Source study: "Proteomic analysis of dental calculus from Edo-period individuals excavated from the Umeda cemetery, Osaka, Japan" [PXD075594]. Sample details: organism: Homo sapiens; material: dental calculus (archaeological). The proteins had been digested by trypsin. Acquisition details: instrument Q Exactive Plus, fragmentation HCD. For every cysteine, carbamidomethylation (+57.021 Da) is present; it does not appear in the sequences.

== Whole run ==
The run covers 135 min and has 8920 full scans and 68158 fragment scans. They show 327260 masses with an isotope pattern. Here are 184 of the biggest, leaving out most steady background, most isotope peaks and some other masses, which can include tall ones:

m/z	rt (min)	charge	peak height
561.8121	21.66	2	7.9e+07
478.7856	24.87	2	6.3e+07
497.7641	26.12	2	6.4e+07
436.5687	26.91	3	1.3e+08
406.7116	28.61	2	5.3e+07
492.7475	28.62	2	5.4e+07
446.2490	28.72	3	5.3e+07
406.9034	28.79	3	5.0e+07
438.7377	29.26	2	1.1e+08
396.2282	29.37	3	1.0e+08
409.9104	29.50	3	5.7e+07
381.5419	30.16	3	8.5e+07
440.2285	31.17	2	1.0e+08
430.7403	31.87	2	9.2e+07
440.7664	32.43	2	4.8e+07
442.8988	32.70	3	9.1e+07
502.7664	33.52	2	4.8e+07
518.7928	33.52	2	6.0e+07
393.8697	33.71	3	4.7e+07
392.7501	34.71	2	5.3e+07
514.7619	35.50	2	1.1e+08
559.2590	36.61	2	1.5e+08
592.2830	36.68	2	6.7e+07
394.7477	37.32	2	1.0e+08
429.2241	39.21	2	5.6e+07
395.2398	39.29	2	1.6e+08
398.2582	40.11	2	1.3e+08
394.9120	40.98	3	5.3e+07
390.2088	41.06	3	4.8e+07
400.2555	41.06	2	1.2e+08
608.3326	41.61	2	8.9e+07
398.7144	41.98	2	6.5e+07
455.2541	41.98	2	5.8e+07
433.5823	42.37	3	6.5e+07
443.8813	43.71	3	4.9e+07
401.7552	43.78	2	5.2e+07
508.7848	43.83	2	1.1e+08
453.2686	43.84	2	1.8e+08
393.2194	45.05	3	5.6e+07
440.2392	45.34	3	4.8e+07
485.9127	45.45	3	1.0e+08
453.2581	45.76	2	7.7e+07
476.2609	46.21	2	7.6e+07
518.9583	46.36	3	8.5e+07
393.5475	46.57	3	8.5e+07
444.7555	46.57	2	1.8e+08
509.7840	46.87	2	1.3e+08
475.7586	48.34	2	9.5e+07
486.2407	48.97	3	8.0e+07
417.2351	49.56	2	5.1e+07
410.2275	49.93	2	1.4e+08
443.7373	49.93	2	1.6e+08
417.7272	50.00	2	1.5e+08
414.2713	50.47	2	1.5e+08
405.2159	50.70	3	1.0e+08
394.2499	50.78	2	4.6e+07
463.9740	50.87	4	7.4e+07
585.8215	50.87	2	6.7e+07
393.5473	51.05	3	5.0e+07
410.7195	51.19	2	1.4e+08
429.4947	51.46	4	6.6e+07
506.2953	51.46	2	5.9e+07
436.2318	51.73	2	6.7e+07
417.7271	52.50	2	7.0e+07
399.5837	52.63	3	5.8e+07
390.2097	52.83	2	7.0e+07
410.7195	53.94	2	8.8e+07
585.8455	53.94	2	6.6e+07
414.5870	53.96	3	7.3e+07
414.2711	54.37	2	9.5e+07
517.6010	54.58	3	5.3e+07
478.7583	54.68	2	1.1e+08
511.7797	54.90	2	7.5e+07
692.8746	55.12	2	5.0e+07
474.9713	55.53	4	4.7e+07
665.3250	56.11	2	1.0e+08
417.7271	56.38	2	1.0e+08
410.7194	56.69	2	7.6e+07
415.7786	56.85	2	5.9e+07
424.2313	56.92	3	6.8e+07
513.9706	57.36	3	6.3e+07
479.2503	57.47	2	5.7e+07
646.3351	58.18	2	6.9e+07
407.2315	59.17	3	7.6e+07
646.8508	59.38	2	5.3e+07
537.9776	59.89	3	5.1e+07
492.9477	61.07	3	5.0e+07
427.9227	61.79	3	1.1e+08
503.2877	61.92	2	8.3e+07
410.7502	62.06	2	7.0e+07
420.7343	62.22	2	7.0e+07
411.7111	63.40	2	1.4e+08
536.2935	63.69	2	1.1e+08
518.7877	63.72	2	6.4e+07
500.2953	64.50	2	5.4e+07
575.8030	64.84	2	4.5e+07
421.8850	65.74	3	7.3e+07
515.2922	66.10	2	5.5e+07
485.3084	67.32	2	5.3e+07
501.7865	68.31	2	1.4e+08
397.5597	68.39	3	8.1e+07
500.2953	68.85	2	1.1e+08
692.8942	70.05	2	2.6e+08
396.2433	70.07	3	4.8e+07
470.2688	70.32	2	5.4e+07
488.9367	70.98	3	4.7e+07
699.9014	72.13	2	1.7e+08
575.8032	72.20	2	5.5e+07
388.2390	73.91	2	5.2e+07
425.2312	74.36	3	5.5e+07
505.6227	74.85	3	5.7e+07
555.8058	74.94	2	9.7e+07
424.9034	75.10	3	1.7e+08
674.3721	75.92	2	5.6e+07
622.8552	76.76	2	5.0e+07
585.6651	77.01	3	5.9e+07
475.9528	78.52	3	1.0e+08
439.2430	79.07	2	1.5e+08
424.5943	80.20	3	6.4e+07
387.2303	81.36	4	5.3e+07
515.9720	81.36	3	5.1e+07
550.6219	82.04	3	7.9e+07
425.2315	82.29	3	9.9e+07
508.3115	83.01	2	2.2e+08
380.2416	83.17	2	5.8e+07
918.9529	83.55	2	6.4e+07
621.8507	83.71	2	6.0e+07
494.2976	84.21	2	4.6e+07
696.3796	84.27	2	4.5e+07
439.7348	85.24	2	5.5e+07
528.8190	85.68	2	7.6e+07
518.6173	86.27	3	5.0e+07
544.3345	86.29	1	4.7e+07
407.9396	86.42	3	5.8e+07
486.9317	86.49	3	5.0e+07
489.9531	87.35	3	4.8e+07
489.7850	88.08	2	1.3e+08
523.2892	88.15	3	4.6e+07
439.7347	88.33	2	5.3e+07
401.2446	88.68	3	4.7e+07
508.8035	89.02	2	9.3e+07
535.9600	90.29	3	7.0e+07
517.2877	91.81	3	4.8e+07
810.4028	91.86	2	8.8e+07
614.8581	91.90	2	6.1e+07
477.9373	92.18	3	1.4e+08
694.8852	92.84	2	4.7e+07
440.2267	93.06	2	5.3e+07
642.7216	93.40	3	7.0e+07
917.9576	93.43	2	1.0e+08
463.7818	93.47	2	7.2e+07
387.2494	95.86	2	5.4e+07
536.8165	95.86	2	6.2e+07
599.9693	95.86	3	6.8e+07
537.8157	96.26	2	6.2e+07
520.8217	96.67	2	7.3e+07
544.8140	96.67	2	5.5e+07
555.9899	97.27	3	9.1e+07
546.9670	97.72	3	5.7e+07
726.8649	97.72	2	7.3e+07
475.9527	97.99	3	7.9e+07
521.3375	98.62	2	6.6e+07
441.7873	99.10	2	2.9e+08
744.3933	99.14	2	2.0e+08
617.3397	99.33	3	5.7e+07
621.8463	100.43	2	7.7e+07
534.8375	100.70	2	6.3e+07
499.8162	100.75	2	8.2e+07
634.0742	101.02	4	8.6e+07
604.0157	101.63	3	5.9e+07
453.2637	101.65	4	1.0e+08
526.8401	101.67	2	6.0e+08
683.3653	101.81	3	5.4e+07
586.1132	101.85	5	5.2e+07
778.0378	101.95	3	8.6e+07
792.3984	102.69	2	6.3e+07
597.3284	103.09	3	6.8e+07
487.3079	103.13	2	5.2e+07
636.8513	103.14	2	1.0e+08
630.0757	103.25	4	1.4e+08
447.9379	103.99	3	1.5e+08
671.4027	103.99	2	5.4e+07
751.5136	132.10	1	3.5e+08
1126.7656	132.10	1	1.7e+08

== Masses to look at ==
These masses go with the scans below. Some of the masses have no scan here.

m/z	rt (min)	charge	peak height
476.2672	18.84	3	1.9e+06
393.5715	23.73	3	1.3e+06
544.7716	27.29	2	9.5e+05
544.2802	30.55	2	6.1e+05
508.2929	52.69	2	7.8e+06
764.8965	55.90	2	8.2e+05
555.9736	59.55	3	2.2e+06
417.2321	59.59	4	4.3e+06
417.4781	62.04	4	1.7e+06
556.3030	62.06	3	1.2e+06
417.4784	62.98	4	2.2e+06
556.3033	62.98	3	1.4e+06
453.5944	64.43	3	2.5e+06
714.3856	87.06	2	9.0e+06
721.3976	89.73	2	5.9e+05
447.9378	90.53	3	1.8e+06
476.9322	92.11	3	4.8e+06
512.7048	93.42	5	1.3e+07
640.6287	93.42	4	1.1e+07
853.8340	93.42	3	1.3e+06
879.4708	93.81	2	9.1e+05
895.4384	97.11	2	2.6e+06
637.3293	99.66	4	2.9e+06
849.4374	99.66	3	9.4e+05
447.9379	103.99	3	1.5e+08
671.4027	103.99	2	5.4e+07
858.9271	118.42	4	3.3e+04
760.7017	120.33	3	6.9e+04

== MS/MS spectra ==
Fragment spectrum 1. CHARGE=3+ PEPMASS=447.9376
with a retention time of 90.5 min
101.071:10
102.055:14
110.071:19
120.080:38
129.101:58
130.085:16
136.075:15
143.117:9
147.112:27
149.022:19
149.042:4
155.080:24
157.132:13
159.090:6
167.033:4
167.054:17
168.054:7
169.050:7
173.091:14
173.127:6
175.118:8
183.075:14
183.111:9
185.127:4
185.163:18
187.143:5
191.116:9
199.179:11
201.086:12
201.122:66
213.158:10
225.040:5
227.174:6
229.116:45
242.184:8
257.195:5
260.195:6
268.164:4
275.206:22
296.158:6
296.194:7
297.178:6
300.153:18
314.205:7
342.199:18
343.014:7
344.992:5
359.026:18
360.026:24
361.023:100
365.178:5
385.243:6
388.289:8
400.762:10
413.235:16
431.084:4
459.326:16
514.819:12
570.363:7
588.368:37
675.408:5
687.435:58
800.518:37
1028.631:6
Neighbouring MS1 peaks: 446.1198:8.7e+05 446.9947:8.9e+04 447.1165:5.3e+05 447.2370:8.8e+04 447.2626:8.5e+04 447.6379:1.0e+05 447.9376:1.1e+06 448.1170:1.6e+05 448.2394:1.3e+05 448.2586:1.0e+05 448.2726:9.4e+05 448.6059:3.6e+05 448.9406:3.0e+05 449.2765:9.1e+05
Plausible peptides: {"EALDLIVEAIKK": "very high, 99%"}
Ion assignments: 687.44 is y6; 129.10 is y1-18; 800.52 is y7; 588.37 is y5; 147.11 is y1; 275.21 is y2; 342.20 is internal LDL; 300.15 is internal ALD; 459.33 is y4; 130.09 is y1-17; 413.24 is internal ALDL; 183.08 is b2-18; 102.06 is a1; 173.09 is a2; 514.82 is y9(2+); 201.09 is b2; 400.76 is y7(2+); 388.29 is y3; 1028.63 is y9; 296.16 is b3-18; 257.20 is y2-18

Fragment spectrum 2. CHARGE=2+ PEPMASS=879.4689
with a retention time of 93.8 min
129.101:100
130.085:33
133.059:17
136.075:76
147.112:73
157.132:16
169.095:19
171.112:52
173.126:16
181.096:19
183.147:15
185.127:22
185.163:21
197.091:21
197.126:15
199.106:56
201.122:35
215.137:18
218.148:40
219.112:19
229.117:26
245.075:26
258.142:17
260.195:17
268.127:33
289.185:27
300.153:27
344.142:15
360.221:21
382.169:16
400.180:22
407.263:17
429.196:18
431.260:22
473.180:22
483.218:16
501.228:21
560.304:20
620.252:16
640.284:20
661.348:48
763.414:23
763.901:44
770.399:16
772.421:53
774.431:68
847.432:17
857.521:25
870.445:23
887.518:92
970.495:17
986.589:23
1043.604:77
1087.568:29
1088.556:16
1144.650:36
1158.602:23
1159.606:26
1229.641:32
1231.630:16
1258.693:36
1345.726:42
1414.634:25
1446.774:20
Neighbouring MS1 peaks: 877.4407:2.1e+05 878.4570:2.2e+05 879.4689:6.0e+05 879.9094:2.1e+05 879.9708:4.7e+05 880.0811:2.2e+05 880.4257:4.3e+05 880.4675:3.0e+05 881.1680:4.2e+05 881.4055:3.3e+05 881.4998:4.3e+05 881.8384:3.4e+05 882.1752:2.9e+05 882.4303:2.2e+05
Plausible peptides: {"[Acetyl]-TAPTSNTGVILTEAAAAK": "very high, 99%"}
Ion assignments: 129.10 is y1-18; 887.52 is y9; 1043.60 is y11; 147.11 is y1; 774.43 is y8; 199.11 is internal PT; 772.42 is y16(2+); 171.11 is internal PT-28; 661.35 is y7; 763.90 is y16-17(2+); 1345.73 is y14; 218.15 is y2; 1258.69 is y13; 1144.65 is y12; 201.12 is y2-17; 130.09 is y1-17; 289.19 is y3; 986.59 is y10; 763.41 is y16-18(2+); 431.26 is y5; 400.18 is internal PTSN; 360.22 is y4; 501.23 is internal PTSNT; 197.09 is b2-18; 1446.77 is y15; 560.30 is y6; 169.10 is internal AP; 181.10 is internal PT-18; 215.14 is internal LT; 258.14 is internal TGV; 197.13 is internal LT-18

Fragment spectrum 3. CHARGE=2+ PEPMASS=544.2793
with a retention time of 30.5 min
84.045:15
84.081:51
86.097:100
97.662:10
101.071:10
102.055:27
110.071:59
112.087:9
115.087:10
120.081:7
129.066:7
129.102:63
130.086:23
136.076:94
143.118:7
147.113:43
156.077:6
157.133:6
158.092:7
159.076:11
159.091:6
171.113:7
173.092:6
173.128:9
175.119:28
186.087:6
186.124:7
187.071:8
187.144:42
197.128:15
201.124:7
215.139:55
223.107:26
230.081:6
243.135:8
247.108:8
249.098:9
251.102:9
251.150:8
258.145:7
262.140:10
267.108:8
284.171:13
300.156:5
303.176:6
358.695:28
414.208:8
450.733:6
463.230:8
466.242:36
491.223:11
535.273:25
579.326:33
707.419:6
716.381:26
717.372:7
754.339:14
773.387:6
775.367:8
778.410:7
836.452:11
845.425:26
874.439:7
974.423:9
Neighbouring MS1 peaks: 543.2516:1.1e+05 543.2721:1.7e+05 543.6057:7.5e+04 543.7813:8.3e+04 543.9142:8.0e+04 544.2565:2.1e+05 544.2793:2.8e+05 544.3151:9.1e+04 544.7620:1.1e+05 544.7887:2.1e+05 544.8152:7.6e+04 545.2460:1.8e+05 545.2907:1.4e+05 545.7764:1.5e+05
Plausible peptides: {"EIEHLYQR": "high, 95%"}
Ion assignments: 86.10 is imm. L/I; 136.08 is imm. Y; 110.07 is imm. H; 215.14 is a2; 466.24 is y3; 579.33 is y4; 175.12 is y1; 358.70 is y5(2+); 102.06 is a1; 845.43 is y6; 716.38 is y5; 535.27 is prec-18(2+); 84.05 is imm. E-18; 491.22 is b4-18; 101.07 is imm. Q; 249.10 is internal EH-18; 112.09 is imm. R-17; 267.11 is internal EH; 243.14 is b2; 414.21 is y6-18(2+); 251.15 is internal HL; 158.09 is y1-17; 303.18 is y2

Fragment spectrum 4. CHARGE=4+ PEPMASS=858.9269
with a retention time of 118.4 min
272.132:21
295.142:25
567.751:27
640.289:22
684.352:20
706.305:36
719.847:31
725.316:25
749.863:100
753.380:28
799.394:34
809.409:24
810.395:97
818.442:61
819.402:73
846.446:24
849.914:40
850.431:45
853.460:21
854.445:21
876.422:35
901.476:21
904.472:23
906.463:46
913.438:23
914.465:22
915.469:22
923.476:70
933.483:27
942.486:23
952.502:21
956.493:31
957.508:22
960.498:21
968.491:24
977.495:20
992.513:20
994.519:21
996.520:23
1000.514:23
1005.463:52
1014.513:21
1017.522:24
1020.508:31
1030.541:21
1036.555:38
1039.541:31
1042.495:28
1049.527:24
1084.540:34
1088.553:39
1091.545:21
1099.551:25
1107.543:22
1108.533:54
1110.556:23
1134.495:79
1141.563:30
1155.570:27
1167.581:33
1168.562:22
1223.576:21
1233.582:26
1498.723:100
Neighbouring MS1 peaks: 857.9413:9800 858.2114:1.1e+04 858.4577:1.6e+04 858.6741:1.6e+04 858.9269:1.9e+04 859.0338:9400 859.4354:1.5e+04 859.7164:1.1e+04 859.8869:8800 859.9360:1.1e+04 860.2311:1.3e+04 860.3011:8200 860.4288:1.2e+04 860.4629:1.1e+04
Plausible peptides: {"RDAEAYLGEEVTDAVITVPAYFSDSQRQATK with an M+2 precursor": "very high, 99%"}
Ion assignments: 749.86 is y13(2+); 1498.72 is y13; 810.40 is b15(2+); 1134.50 is b10; 819.40 is b7; 818.44 is y7; 1005.46 is b9; 906.46 is y16(2+); 849.91 is y15(2+); 706.31 is b6; 876.42 is b8; 799.39 is y14(2+); 1167.58 is y10; 1020.51 is y9; 1042.50 is b20-17(2+); 933.48 is y8; 567.75 is b10(2+); 1233.58 is b11; 1099.55 is y20(2+); 725.32 is b13(2+); 809.41 is y22(3+); 915.47 is y8-18; 272.13 is b2

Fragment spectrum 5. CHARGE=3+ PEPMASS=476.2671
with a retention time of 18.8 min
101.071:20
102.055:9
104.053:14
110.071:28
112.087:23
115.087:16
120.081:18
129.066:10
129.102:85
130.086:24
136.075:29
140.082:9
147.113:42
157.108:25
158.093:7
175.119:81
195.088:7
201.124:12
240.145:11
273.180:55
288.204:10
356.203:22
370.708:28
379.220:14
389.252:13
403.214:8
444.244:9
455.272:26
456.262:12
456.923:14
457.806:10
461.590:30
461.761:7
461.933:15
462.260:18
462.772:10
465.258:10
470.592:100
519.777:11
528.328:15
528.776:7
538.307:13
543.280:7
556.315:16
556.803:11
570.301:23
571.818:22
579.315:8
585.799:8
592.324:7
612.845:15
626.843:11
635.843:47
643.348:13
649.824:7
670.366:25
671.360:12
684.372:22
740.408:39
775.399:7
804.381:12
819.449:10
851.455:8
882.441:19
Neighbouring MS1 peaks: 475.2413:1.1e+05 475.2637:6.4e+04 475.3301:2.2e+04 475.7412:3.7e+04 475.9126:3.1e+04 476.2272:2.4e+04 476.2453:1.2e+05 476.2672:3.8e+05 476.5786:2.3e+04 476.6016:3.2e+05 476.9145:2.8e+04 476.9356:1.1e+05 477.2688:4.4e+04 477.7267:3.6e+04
Plausible peptides: {"RQAVTNPDRTIR": "very high, 99%"}
Ion assignments: 470.59 is prec-17(3+); 175.12 is y1; 273.18 is y4(2+); 635.84 is y11(2+); 740.41 is y6-17; 370.71 is y6-17(2+); 455.27 is b4; 670.37 is b6; 157.11 is y1-18; 112.09 is imm. R-17; 570.30 is b10(2+); 356.20 is b3; 571.82 is y10(2+); 101.07 is imm. Q; 882.44 is b8; 556.32 is b5; 528.33 is y4-17; 379.22 is y6(2+); 643.35 is y5-17; 538.31 is b5-18; 389.25 is y3; 201.12 is internal VT; 519.78 is b9(2+); 626.84 is b11(2+); 288.20 is y2; 158.09 is y1-17

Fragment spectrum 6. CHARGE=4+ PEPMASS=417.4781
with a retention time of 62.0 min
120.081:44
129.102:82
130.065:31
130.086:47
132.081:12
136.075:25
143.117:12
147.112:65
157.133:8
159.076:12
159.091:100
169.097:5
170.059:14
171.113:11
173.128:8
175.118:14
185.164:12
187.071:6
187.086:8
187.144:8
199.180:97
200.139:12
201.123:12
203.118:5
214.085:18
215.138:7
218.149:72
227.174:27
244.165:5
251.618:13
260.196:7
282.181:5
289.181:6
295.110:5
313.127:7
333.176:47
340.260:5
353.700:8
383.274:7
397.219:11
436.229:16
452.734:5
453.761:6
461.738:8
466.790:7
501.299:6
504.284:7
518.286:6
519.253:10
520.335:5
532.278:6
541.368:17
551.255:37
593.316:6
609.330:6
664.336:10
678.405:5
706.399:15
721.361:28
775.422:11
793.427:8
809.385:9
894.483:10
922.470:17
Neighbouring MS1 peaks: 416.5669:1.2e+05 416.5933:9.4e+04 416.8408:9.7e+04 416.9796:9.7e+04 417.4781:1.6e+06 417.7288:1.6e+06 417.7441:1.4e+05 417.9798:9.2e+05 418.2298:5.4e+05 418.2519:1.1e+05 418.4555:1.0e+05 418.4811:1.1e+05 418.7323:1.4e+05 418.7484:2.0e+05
Plausible peptides: {"LILLRHGESEWN[Deamidated]AK": "very high, 99%"}
Ion assignments: 159.09 is imm. W; 199.18 is a2; 129.10 is y1-18; 218.15 is y2; 147.11 is y1; 130.09 is y1-17; 333.18 is y3; 227.17 is b2; 251.62 is y4-17(2+); 201.12 is y2-17; 159.08 is internal GE-28; 200.14 is y2-18; 519.25 is y4; 466.79 is b8(2+); 383.27 is internal LLR; 501.30 is b9-18(2+); 187.07 is internal GE; 340.26 is b3; 520.34 is internal LLRH

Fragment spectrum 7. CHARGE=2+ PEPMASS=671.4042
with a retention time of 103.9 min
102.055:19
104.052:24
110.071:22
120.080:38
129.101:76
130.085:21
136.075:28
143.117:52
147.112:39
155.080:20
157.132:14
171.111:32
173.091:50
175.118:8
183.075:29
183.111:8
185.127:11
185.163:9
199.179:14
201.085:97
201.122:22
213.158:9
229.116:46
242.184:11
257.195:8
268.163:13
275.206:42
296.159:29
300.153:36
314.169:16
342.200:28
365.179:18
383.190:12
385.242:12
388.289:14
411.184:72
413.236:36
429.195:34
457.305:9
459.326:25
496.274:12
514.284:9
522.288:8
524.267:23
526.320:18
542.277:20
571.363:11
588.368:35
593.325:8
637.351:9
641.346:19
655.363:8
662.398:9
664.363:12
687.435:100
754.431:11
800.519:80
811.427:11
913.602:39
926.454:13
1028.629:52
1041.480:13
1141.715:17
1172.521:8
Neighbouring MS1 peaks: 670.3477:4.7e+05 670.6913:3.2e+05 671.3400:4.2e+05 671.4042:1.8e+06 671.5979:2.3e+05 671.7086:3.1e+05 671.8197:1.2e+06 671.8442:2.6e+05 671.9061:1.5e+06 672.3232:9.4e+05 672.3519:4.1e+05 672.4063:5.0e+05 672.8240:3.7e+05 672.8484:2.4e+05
Same neutral mass as scan 1, at another charge, but 13 min later. Shared peaks include that scan's y1, y2, y3, y4, y5, y6, y7 and y9.
Plausible peptides: {"EALDLIVEAIKK": "very high, 99%"}
Ion assignments: 687.44 is y6; 201.09 is b2; 800.52 is y7; 129.10 is y1-18; 411.18 is b4-18; 1028.63 is y9; 173.09 is a2; 229.12 is internal LD; 275.21 is y2; 913.60 is y8; 147.11 is y1; 300.15 is internal ALD; 413.24 is internal ALDL; 588.37 is y5; 429.20 is b4; 296.16 is b3-18; 183.08 is b2-18; 342.20 is internal LDL; 459.33 is y4; 524.27 is b5-18; 201.12 is internal LD-28; 130.09 is y1-17; 542.28 is b5; 102.06 is a1; 1141.72 is y10; 314.17 is b3; 157.13 is internal AL-28; 388.29 is y3; 185.13 is internal AL; 754.43 is b7; 571.36 is y10(2+); 242.18 is internal IK; 213.16 is internal IV; 637.35 is b6-18; 662.40 is prec-18(2+); 514.28 is a5; 185.16 is internal IV-28; 457.31 is y8(2+); 257.20 is y2-18; 655.36 is b6
Looks chimeric with: AVMDDFAAFVEK, charge 2, m/z 671.82; its peaks: 171.11 is b2; 522.29 is y4; 593.33 is y5; 664.36 is y6; 811.43 is y7; 926.45 is y8; 1041.48 is y9; 1172.52 is y10

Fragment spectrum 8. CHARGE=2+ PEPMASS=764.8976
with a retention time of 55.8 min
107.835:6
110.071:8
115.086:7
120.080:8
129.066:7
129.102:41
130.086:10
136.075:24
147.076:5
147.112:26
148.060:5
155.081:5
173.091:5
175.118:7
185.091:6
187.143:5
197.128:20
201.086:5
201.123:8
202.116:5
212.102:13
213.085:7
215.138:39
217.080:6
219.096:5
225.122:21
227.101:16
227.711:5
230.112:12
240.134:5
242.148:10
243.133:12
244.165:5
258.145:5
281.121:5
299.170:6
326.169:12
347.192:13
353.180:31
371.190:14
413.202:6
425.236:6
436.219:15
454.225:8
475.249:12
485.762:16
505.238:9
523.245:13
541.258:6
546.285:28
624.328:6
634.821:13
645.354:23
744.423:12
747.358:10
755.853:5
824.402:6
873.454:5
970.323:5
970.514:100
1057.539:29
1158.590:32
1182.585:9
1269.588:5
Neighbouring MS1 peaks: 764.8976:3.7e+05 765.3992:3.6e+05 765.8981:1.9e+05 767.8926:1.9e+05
Plausible peptides: {"ELQTSPEVVAQAEK": "very high, 99%"}
Ion assignments: 970.51 is y9; 129.10 is y1-18; 215.14 is a2; 1158.59 is y11; 353.18 is b3-18; 1057.54 is y10; 546.29 is y5; 147.11 is y1; 645.35 is y6; 225.12 is b2-18; 227.10 is internal PE; 485.76 is y9(2+); 371.19 is b3; 634.82 is y12-18(2+); 212.10 is internal QT-18; 347.19 is y3; 744.42 is y7; 475.25 is y4; 326.17 is internal PEV; 243.13 is b2; 230.11 is internal QT; 242.15 is internal LQ; 130.09 is y1-17; 1182.59 is b11; 454.23 is b4-18; 541.26 is b5-18; 185.09 is internal SP; 624.33 is internal PEVVAQ; 425.24 is internal PEVV; 413.20 is internal SPEV; 299.17 is internal VAQ; 873.45 is y8; 258.15 is y2-18; 201.09 is internal AE; 173.09 is internal AE-28; 202.12 is internal QT-28

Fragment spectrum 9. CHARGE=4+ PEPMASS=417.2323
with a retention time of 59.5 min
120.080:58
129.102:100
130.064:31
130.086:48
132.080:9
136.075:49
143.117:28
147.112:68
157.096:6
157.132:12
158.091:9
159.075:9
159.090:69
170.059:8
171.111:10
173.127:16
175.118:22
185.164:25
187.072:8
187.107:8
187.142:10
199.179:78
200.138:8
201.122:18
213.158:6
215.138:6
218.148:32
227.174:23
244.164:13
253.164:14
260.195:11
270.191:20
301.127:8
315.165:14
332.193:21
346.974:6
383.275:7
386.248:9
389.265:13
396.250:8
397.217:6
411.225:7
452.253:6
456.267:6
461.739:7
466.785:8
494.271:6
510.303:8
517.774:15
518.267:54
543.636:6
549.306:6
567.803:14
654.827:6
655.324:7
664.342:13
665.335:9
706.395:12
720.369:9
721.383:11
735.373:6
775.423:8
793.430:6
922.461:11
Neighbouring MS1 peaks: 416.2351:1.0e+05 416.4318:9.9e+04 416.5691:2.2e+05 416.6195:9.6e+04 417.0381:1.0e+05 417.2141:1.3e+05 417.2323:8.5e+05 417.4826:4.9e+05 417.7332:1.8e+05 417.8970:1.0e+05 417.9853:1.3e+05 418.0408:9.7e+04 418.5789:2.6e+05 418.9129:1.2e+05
Relative to scan 6, this peptide measures about 0.98 Da lighter. The peaks in common include scan 6's b2, b8(2+), y1 and y2. Moved by the same mass: that scan's y3 to 332.19, y4 to 518.27.
Plausible peptides: {"LILLRHGESEWNAK": "very high, 99%"}
Ion assignments: 129.10 is y1-18; 199.18 is a2; 159.09 is imm. W; 147.11 is y1; 518.27 is y4; 130.09 is y1-17; 218.15 is y2; 227.17 is b2; 332.19 is y3; 201.12 is y2-17; 315.17 is y3-17; 720.37 is y12(2+); 466.79 is b8(2+); 200.14 is y2-18; 510.30 is b9(2+); 655.32 is y11-18(2+)+i; 383.28 is internal LLR; 654.83 is y11-18(2+)

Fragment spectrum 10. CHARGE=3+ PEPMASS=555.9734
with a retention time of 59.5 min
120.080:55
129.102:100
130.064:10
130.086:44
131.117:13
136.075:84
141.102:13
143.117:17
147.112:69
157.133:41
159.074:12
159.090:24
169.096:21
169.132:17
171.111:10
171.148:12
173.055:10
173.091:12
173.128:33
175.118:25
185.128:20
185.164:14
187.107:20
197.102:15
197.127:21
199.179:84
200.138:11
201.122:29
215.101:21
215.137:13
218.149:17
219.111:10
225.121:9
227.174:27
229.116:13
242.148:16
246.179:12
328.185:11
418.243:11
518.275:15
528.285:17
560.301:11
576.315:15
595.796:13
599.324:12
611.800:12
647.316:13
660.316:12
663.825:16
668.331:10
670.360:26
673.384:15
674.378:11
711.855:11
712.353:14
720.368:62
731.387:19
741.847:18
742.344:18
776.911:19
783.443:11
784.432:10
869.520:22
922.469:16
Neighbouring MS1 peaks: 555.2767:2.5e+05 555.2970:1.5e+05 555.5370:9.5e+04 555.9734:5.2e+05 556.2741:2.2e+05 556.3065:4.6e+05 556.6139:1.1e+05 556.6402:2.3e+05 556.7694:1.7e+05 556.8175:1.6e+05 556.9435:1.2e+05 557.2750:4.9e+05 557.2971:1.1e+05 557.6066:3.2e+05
Same neutral mass as scan 9, in a different charge state and at about the same time. The peaks in common include scan 9's b2, y1, y2, y4 and y12(2+).
Plausible peptides: {"LILLRHGESEWNAK": "very high, 99%"}
Ion assignments: 129.10 is y1-18; 199.18 is a2; 147.11 is y1; 720.37 is y12(2+); 130.09 is y1-17; 201.12 is y2-17; 227.17 is b2; 159.09 is imm. W; 776.91 is y13(2+); 218.15 is y2; 663.83 is y11(2+); 518.28 is y4; 712.35 is y12-17(2+)+i; 647.32 is y5; 711.86 is y12-17(2+); 200.14 is y2-18

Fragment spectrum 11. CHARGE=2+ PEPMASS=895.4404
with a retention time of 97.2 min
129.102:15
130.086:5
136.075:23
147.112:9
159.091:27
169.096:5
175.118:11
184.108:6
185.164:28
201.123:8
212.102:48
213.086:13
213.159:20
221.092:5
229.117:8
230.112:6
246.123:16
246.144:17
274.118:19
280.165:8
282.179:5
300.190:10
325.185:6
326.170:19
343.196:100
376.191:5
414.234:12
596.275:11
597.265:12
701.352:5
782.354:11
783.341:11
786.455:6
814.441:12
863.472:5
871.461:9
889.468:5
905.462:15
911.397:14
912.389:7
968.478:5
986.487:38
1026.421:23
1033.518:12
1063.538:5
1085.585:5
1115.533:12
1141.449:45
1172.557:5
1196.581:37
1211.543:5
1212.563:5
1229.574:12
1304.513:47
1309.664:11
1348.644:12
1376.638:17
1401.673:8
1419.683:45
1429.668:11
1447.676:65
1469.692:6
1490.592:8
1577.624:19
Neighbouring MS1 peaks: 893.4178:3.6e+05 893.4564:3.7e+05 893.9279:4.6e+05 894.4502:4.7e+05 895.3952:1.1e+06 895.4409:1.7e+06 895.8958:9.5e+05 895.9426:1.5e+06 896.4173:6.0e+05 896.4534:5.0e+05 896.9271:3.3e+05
Plausible peptides: {"ERGLSTGLGDEGGFAPNL": "very high, 98%"}
Ion assignments: 343.20 is y3; 1447.68 is b15; 1419.68 is a15; 986.49 is b10; 326.17 is y3-17; 1376.64 is b14; 246.14 is y2; 1115.53 is b11; 414.23 is y4; 814.44 is b8; 1348.64 is a14; 1229.57 is b13; 1429.67 is b15-18; 871.46 is b9; 229.12 is y2-17; 325.19 is y3-18; 968.48 is b10-18; 1172.56 is b12; 701.35 is b7

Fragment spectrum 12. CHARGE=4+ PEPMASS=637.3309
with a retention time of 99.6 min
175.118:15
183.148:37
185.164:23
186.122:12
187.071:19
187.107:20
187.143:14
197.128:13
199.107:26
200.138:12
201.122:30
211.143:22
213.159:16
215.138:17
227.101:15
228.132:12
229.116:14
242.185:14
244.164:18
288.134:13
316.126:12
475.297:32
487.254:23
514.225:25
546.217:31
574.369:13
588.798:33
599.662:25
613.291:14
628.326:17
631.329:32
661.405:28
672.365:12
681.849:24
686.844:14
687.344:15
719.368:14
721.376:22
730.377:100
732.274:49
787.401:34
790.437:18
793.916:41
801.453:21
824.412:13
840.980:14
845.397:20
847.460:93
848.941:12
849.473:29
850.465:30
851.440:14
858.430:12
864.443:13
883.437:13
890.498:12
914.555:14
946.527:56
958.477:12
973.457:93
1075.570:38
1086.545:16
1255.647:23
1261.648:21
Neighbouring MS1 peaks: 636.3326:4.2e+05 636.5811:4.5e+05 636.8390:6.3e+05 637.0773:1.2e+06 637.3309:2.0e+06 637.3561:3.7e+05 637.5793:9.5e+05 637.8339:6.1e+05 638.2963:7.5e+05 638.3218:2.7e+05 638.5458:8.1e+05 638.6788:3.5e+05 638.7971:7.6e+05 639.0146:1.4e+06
Plausible peptides: {"KLPEGFDAN[Deamidated]LPTWEVGESVATRK with an M+1 precursor": "high, 90%"}
Ion assignments: 730.38 is y13(2+); 973.46 is b9; 847.46 is y8; 946.53 is y9; 1075.57 is y10; 183.15 is internal LP-28; 787.40 is b7; 475.30 is y4; 631.33 is y11(2+); 546.22 is internal PEGFD; 201.12 is internal N[Deamidated]L-28; 199.11 is internal PT; 514.23 is internal PTWE; 681.85 is y12(2+); 487.25 is y13(3+); 211.14 is internal LP; 721.38 is y13-18(2+); 1261.65 is y11; 187.11 is internal SV; 187.07 is internal EG; 790.44 is y7; 1086.55 is b10; 227.10 is internal PE; 613.29 is internal PTWEV; 242.19 is b2; 229.12 is internal N[Deamidated]L; 574.37 is y5; 288.13 is internal TW; 316.13 is internal WE; 672.37 is b6; 858.43 is b8

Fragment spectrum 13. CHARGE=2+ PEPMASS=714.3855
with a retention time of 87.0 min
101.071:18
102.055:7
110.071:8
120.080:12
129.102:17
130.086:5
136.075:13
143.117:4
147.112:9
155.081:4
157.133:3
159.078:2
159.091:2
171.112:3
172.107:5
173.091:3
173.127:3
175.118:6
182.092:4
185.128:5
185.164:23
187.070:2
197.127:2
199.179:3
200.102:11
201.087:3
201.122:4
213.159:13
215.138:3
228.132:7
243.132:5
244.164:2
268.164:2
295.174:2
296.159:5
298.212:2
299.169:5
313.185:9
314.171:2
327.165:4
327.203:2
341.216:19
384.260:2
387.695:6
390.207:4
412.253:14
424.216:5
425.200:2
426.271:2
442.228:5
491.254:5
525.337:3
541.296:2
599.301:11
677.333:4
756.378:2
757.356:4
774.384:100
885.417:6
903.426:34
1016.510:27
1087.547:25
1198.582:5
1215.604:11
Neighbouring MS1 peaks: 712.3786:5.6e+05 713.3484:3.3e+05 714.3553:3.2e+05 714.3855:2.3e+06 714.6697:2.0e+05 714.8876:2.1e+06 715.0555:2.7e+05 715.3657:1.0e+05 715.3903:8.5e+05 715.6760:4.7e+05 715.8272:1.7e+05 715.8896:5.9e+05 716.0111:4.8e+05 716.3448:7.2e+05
Plausible peptides: {"LVQALEPWTGSAR": "very high, 99%"}
Ion assignments: 774.38 is y7; 903.43 is y8; 1016.51 is y9; 1087.55 is y10; 185.16 is a2; 341.22 is b3; 101.07 is imm. Q; 412.25 is b4; 213.16 is b2; 200.10 is internal QA; 1215.60 is y11; 599.30 is y11-18(2+); 313.19 is internal QAL; 228.13 is internal VQ; 102.06 is imm. E; 175.12 is y1; 387.70 is y7(2+); 885.42 is y8-18; 243.13 is internal LE; 185.13 is internal AL; 1198.58 is y11-17; 491.25 is y5; 442.23 is internal QALE; 296.16 is internal ALE-18; 172.11 is internal QA-28; 299.17 is internal VQA; 390.21 is y4; 677.33 is y6; 757.36 is y7-17; 157.13 is internal AL-28; 215.14 is internal LE-28; 525.34 is b5; 159.09 is imm. W; 756.38 is y7-18; 314.17 is internal ALE; 384.26 is a4

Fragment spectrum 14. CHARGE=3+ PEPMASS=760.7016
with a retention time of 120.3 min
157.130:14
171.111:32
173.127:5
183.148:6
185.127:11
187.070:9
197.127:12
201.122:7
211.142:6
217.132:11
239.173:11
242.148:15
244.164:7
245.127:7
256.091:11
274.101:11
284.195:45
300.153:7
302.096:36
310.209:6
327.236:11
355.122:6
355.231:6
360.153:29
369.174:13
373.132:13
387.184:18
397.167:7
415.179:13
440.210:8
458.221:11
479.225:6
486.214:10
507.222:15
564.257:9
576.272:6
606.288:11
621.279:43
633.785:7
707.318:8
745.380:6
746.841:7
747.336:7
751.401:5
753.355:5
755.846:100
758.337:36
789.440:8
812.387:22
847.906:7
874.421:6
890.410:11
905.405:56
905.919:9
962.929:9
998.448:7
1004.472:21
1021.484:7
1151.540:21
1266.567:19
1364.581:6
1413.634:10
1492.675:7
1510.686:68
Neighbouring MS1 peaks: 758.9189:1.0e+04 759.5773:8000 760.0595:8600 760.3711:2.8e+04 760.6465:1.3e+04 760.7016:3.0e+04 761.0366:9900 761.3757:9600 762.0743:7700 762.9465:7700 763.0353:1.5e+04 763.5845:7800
Plausible peptides: {"LGLADDALPFDFVFHGGSGSEK with an M+1 precursor": "very high, 99%"}
Ion assignments: 755.85 is y14(2+); 1510.69 is y14; 905.41 is y9; 284.20 is b3; 621.28 is y7; 758.34 is y8; 302.10 is internal ADD; 171.11 is b2; 360.15 is internal PFD; 812.39 is y15(2+); 1151.54 is y11; 1004.47 is y10; 1266.57 is y12; 242.15 is internal GLA; 507.22 is internal PFDF; 415.18 is internal LADD; 373.13 is internal ADDA; 185.13 is internal LA; 327.24 is a4; 274.10 is internal GSE; 256.09 is internal GSE-18; 606.29 is internal PFDFV; 217.13 is internal PF-28; 1413.63 is y13; 962.93 is y18(2+); 564.26 is y6; 187.07 is internal AD; 707.32 is y13(2+); 847.91 is y16(2+); 245.13 is internal PF; 747.34 is y14-17(2+); 746.84 is y14-18(2+); 300.15 is internal LAD; 633.79 is y12(2+); 1492.68 is y14-18; 998.45 is y19(2+); 355.23 is b4; 183.15 is internal LP-28; 576.27 is y11(2+); 211.14 is internal LP; 753.36 is internal PFDFVF

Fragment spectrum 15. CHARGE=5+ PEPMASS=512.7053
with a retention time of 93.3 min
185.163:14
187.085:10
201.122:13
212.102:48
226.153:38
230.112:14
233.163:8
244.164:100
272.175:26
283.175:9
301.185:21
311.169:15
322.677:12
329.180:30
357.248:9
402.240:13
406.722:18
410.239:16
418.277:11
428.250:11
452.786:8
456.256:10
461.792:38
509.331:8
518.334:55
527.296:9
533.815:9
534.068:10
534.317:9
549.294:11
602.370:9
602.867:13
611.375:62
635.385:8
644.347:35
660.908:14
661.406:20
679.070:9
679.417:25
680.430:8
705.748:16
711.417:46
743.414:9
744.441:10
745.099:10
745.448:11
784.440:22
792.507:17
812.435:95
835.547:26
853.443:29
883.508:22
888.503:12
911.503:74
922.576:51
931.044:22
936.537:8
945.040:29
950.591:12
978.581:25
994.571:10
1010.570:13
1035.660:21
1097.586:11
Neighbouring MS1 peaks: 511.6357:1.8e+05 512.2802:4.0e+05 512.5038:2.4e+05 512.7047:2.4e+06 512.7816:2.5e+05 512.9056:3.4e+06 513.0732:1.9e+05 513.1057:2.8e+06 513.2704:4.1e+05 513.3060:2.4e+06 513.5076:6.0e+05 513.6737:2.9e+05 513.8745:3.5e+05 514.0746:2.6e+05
Plausible peptides: {"GTAVVPGVRYAPAVWISPRPKLPK": "very high, 99%"}
Ion assignments: 244.16 is y2; 911.50 is b18(2+); 611.38 is y10(2+); 518.33 is y9(2+); 922.58 is y8; 212.10 is b3-18; 711.42 is y19(3+); 226.15 is y2-18; 461.79 is y8(2+); 644.35 is internal PGVRYA; 329.18 is b4; 835.55 is y7; 931.04 is y16-18(2+); 301.19 is a4; 1035.66 is y9; 661.41 is y11(2+)+i; 410.24 is b5-18; 311.17 is b4-18; 230.11 is b3; 660.91 is y11(2+); 602.87 is y10-18(2+)+i; 201.12 is internal IS; 428.25 is b5; 418.28 is y7(2+); 744.44 is y20(3+); 679.07 is y18(3+); 527.30 is b11-18(2+); 602.37 is y10-18(2+); 357.25 is y3; 509.33 is y9-18(2+); 452.79 is y8-18(2+)

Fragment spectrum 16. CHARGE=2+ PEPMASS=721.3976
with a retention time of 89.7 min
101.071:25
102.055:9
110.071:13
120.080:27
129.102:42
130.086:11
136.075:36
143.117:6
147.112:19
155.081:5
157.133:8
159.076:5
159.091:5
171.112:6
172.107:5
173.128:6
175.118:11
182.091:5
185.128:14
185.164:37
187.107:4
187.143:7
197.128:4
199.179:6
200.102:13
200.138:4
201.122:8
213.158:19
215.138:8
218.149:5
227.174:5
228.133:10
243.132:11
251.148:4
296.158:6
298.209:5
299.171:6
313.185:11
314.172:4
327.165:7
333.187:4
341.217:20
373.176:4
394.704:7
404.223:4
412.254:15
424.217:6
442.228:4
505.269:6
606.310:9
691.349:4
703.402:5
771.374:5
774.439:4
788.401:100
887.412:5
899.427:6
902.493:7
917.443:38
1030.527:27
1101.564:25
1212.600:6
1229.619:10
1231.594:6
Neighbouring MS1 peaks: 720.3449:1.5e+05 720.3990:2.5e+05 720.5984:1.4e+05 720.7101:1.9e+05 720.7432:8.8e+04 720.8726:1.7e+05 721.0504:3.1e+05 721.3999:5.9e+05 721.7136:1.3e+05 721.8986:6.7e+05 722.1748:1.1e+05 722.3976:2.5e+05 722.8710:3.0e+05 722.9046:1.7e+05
Plausible peptides: unidentified

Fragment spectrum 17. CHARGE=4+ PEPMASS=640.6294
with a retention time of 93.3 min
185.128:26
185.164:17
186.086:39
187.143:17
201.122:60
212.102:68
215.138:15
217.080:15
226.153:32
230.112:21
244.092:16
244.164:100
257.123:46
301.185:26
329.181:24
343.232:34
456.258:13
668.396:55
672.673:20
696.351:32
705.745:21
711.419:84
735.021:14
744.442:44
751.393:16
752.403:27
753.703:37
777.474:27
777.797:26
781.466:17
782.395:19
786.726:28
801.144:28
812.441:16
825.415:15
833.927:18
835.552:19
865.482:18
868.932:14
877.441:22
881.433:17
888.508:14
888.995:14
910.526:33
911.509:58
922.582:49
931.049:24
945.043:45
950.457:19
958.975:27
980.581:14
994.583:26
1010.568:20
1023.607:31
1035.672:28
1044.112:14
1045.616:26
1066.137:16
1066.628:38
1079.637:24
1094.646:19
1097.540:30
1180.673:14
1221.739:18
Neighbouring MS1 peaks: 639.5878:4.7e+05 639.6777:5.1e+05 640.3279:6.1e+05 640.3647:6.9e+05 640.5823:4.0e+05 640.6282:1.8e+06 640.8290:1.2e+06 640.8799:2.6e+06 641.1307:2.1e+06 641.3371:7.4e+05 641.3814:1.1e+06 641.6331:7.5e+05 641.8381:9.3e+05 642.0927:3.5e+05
Same neutral mass as scan 15, at another charge and at about the same time. Shared peaks include that scan's b4, b18(2+), y2, y7, y8, y9, y19(3+) and y20(3+).
Plausible peptides: {"GTAVVPGVRYAPAVWISPRPKLPK": "high, 90%"}
Ion assignments: 244.16 is y2; 711.42 is y19(3+); 212.10 is b3-18; 911.51 is b18(2+); 922.58 is y8; 744.44 is y20(3+); 1066.63 is y19(2+); 226.15 is y2-18; 1035.67 is y9; 801.14 is y22(3+); 777.47 is y21(3+); 301.19 is a4; 931.05 is y16-18(2+); 329.18 is b4; 230.11 is b3; 835.55 is y7; 1221.74 is y10; 980.58 is y17-18(2+)

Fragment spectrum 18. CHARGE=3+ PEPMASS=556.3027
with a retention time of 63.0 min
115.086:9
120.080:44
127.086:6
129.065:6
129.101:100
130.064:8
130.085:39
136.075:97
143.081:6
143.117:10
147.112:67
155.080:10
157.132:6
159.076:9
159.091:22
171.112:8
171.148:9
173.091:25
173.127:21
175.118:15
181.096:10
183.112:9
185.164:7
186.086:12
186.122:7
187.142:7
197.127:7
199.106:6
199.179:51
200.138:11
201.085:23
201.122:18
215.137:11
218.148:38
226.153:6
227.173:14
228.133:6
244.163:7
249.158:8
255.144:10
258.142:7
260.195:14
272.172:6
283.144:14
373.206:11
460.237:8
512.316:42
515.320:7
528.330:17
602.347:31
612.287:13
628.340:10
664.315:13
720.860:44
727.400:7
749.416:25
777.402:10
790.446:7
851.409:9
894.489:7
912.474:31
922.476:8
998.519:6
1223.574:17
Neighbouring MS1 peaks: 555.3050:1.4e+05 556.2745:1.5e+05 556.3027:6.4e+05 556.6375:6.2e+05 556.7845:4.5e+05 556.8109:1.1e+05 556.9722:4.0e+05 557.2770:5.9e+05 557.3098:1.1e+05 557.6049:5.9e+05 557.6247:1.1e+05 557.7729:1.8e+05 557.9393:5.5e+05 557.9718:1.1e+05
The same neutral mass as scan 6, at another charge. The peaks in common include that scan's b2, y1 and y2.
Plausible peptides: {"LILLRHGESEWN[Deamidated]AK": "high, 85%", "none of these": "very low, 15%"}
Ion assignments: 129.10 is y1-18; 147.11 is y1; 199.18 is a2; 720.86 is y12(2+); 130.09 is y1-17; 218.15 is y2; 159.09 is imm. W; 201.12 is y2-17; 227.17 is b2; 664.32 is y11(2+); 200.14 is y2-18; 777.40 is y13(2+)

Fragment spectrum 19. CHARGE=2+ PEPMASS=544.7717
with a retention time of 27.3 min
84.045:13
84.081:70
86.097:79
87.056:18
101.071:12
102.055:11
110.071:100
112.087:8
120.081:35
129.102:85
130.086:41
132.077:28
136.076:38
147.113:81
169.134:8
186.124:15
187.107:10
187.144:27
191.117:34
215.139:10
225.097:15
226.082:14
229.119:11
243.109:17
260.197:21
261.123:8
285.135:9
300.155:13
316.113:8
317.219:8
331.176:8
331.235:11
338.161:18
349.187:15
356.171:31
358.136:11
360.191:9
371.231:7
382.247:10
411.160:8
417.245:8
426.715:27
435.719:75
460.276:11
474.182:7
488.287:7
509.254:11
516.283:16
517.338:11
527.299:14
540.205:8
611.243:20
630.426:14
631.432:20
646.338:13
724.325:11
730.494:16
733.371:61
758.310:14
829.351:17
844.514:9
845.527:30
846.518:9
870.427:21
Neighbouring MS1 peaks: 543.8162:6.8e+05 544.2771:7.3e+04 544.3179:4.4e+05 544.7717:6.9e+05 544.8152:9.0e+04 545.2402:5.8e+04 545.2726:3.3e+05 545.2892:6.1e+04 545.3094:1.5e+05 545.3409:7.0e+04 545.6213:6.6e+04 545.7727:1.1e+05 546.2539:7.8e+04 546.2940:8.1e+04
Plausible peptides: {"AFHSADEALK": "very high, 99%"}
Ion assignments: 110.07 is imm. H; 129.10 is y1-18; 147.11 is y1; 86.10 is imm. L/I; 435.72 is y8(2+); 84.08 is imm. K-17; 733.37 is y7; 130.09 is y1-17; 120.08 is imm. F; 191.12 is a2; 356.17 is b3; 426.72 is y8-18(2+); 260.20 is y2; 870.43 is y8; 338.16 is b3-18; 829.35 is b8; 225.10 is internal HS; 758.31 is b7; 646.34 is y6; 84.05 is imm. E-18; 460.28 is y4; 331.24 is y3; 102.06 is imm. E; 509.25 is y9(2+); 285.14 is internal FH; 316.11 is internal ADE; 411.16 is internal HSAD

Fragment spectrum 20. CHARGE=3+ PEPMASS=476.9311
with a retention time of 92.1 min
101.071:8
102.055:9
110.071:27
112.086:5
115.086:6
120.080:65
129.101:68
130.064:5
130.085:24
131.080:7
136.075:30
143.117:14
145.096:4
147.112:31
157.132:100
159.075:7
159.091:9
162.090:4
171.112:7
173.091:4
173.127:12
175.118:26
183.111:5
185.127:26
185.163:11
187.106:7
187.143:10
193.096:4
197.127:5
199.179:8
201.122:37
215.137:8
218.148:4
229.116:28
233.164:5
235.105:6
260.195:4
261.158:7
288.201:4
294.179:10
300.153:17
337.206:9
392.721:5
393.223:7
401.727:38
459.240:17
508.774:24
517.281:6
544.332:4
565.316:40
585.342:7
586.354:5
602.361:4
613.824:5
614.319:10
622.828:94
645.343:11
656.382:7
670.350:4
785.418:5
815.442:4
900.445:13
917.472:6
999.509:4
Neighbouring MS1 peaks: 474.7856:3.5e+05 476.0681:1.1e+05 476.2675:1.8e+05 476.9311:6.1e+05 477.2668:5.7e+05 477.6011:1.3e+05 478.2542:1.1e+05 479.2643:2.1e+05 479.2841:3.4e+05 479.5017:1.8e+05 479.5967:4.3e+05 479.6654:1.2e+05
Plausible peptides: {"AIDLVDEAASRLR": "very high, 99%"}
Ion assignments: 157.13 is a2; 622.83 is y11(2+); 565.32 is y10(2+); 401.73 is y7(2+); 201.12 is internal ID-28; 229.12 is internal ID; 185.13 is b2; 175.12 is y1; 508.77 is y9(2+); 300.15 is b3; 459.24 is y8(2+); 900.45 is y8-17; 614.32 is y11-17(2+); 337.21 is y6(2+); 102.06 is imm. E; 131.08 is internal AS-28; 159.08 is internal AS; 585.34 is y5-17; 656.38 is y6-17; 917.47 is y8; 112.09 is imm. R-17; 392.72 is y7-18(2+); 785.42 is y7-17; 613.82 is y11-18(2+); 288.20 is y2; 999.51 is y9-17

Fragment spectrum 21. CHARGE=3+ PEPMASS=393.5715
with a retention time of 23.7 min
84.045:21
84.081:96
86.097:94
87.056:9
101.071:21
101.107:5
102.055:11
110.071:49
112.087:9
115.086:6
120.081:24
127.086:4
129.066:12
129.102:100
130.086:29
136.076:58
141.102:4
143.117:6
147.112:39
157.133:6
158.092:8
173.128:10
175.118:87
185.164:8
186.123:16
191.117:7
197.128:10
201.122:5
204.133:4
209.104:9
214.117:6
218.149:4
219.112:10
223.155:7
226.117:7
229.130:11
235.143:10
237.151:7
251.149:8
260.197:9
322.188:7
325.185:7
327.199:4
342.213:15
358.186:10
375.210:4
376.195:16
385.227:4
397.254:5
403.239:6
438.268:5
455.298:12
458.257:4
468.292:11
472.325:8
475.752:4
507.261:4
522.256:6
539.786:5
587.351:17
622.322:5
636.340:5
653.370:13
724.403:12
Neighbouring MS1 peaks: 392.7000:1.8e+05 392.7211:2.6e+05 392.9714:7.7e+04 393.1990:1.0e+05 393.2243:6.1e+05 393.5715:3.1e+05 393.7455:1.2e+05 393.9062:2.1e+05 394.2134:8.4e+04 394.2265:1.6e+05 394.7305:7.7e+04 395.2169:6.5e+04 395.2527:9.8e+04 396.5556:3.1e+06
Plausible peptides: {"KNVLAGQAHIK": "very high, 99%"}
Ion assignments: 129.10 is y1-18; 84.08 is imm. K-17; 86.10 is imm. L/I; 110.07 is imm. H; 147.11 is y1; 130.09 is y1-17; 101.07 is imm. Q; 84.05 is imm. Q-17; 342.21 is b3; 653.37 is y6; 455.30 is b4; 724.40 is y7; 468.29 is y4; 260.20 is y2; 87.06 is imm. N; 325.19 is b3-17; 226.12 is b2-17; 322.19 is internal AHI; 438.27 is b4-17; 397.25 is y3; 101.11 is a1; 636.34 is y6-17; 327.20 is internal NVL

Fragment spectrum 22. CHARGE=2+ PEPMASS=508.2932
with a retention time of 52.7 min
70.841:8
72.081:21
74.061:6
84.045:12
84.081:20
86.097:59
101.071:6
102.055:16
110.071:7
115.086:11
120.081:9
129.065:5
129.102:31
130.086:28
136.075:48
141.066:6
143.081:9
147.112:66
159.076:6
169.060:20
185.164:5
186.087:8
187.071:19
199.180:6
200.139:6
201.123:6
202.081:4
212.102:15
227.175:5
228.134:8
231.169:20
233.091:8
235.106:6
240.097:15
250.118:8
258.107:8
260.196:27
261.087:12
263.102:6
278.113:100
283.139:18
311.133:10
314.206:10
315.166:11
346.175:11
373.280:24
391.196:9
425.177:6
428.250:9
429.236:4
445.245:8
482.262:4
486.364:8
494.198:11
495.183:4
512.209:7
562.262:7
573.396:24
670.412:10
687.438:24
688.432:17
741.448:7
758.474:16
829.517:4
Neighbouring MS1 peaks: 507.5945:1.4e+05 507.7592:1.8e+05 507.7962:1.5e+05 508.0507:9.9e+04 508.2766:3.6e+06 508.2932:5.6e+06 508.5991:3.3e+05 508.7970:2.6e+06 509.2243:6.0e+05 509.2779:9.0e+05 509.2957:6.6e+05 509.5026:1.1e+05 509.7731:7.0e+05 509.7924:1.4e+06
Plausible peptides: {"EGAANSILIK": "very high, 99%"}
Ion assignments: 147.11 is y1; 86.10 is imm. L/I; 129.10 is y1-18; 130.09 is y1-17; 260.20 is y2; 687.44 is y6; 373.28 is y3; 573.40 is y5; 84.08 is imm. K-17; 169.06 is b2-18; 187.07 is b2; 758.47 is y7; 102.06 is a1; 240.10 is b3-18; 84.05 is imm. E-18; 315.17 is internal NSI; 115.09 is internal AA-28; 314.21 is internal SIL; 311.13 is b4-18; 670.41 is y6-17; 143.08 is internal AA; 428.25 is internal NSIL; 186.09 is internal AN; 258.11 is b3; 486.36 is y4; 741.45 is y7-17; 512.21 is b6-18; 201.12 is internal SI; 159.08 is a2; 425.18 is b5-18; 199.18 is internal IL-28; 101.07 is internal GA-28; 129.07 is internal GA; 227.18 is internal IL; 829.52 is y8; 202.08 is internal NS

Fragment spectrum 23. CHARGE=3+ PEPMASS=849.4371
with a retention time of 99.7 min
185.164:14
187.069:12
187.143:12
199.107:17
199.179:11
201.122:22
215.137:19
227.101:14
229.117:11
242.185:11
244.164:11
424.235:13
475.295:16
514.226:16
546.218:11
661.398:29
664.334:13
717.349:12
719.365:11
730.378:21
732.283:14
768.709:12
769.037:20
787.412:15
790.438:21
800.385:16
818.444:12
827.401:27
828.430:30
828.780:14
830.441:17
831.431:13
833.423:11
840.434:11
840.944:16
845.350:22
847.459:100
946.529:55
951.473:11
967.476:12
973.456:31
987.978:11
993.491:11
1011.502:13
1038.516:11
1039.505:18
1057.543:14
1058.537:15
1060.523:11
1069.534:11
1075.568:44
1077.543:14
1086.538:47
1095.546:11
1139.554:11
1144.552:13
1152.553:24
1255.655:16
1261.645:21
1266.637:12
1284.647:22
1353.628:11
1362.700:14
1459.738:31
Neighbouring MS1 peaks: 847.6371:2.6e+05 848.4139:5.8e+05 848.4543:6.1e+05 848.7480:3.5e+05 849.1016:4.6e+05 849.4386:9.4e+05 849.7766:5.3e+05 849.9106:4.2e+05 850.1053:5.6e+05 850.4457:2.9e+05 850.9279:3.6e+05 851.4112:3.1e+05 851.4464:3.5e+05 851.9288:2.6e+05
Plausible peptides: {"KLPEGFDAN[Deamidated]LPTWEVGESVATRK with an M+1 precursor": "high, 90%"}
Ion assignments: 847.46 is y8; 946.53 is y9; 1086.54 is b10; 1075.57 is y10; 1459.74 is y13; 973.46 is b9; 661.40 is y6; 1152.55 is y21(2+); 1284.65 is b12; 201.12 is internal N[Deamidated]L-28; 1261.65 is y11; 790.44 is y7; 730.38 is y13(2+); 769.04 is y21(3+)+i; 1039.51 is y19(2+); 830.44 is y8-17; 199.11 is internal PT; 475.30 is y4; 514.23 is internal PTWE; 800.39 is b14(2+); 1058.54 is y10-17; 227.10 is internal PE; 1362.70 is y12; 424.24 is y8(2+); 768.71 is y21(3+); 1266.64 is b12-18; 187.07 is internal EG; 229.12 is internal N[Deamidated]L; 546.22 is internal PEGFD; 242.19 is b2

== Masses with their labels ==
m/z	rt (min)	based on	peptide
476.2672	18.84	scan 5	RQAVTNPDRTIR
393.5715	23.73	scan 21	KNVLAGQAHIK
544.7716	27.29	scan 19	AFHSADEALK
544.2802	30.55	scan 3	EIEHLYQR
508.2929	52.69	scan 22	EGAANSILIK
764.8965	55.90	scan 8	ELQTSPEVVAQAEK
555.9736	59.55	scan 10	LILLRHGESEWNAK
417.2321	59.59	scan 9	LILLRHGESEWNAK
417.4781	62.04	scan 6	LILLRHGESEWN[Deamidated]AK
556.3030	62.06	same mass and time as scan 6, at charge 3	LILLRHGESEWN[Deamidated]AK
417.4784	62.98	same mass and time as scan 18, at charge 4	LILLRHGESEWN[Deamidated]AK
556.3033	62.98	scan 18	LILLRHGESEWN[Deamidated]AK
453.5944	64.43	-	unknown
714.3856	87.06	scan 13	LVQALEPWTGSAR
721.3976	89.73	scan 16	unknown
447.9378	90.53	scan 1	EALDLIVEAIKK
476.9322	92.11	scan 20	AIDLVDEAASRLR
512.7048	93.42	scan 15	GTAVVPGVRYAPAVWISPRPKLPK
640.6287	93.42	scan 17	GTAVVPGVRYAPAVWISPRPKLPK
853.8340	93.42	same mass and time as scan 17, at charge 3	GTAVVPGVRYAPAVWISPRPKLPK
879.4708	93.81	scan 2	[Acetyl]-TAPTSNTGVILTEAAAAK
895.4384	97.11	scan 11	ERGLSTGLGDEGGFAPNL
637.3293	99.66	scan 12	KLPEGFDAN[Deamidated]LPTWEVGESVATRK with an M+1 precursor
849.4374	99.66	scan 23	KLPEGFDAN[Deamidated]LPTWEVGESVATRK with an M+1 precursor
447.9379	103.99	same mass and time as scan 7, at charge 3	EALDLIVEAIKK
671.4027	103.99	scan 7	EALDLIVEAIKK
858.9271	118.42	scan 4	RDAEAYLGEEVTDAVITVPAYFSDSQRQATK with an M+2 precursor
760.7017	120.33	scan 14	LGLADDALPFDFVFHGGSGSEK with an M+1 precursor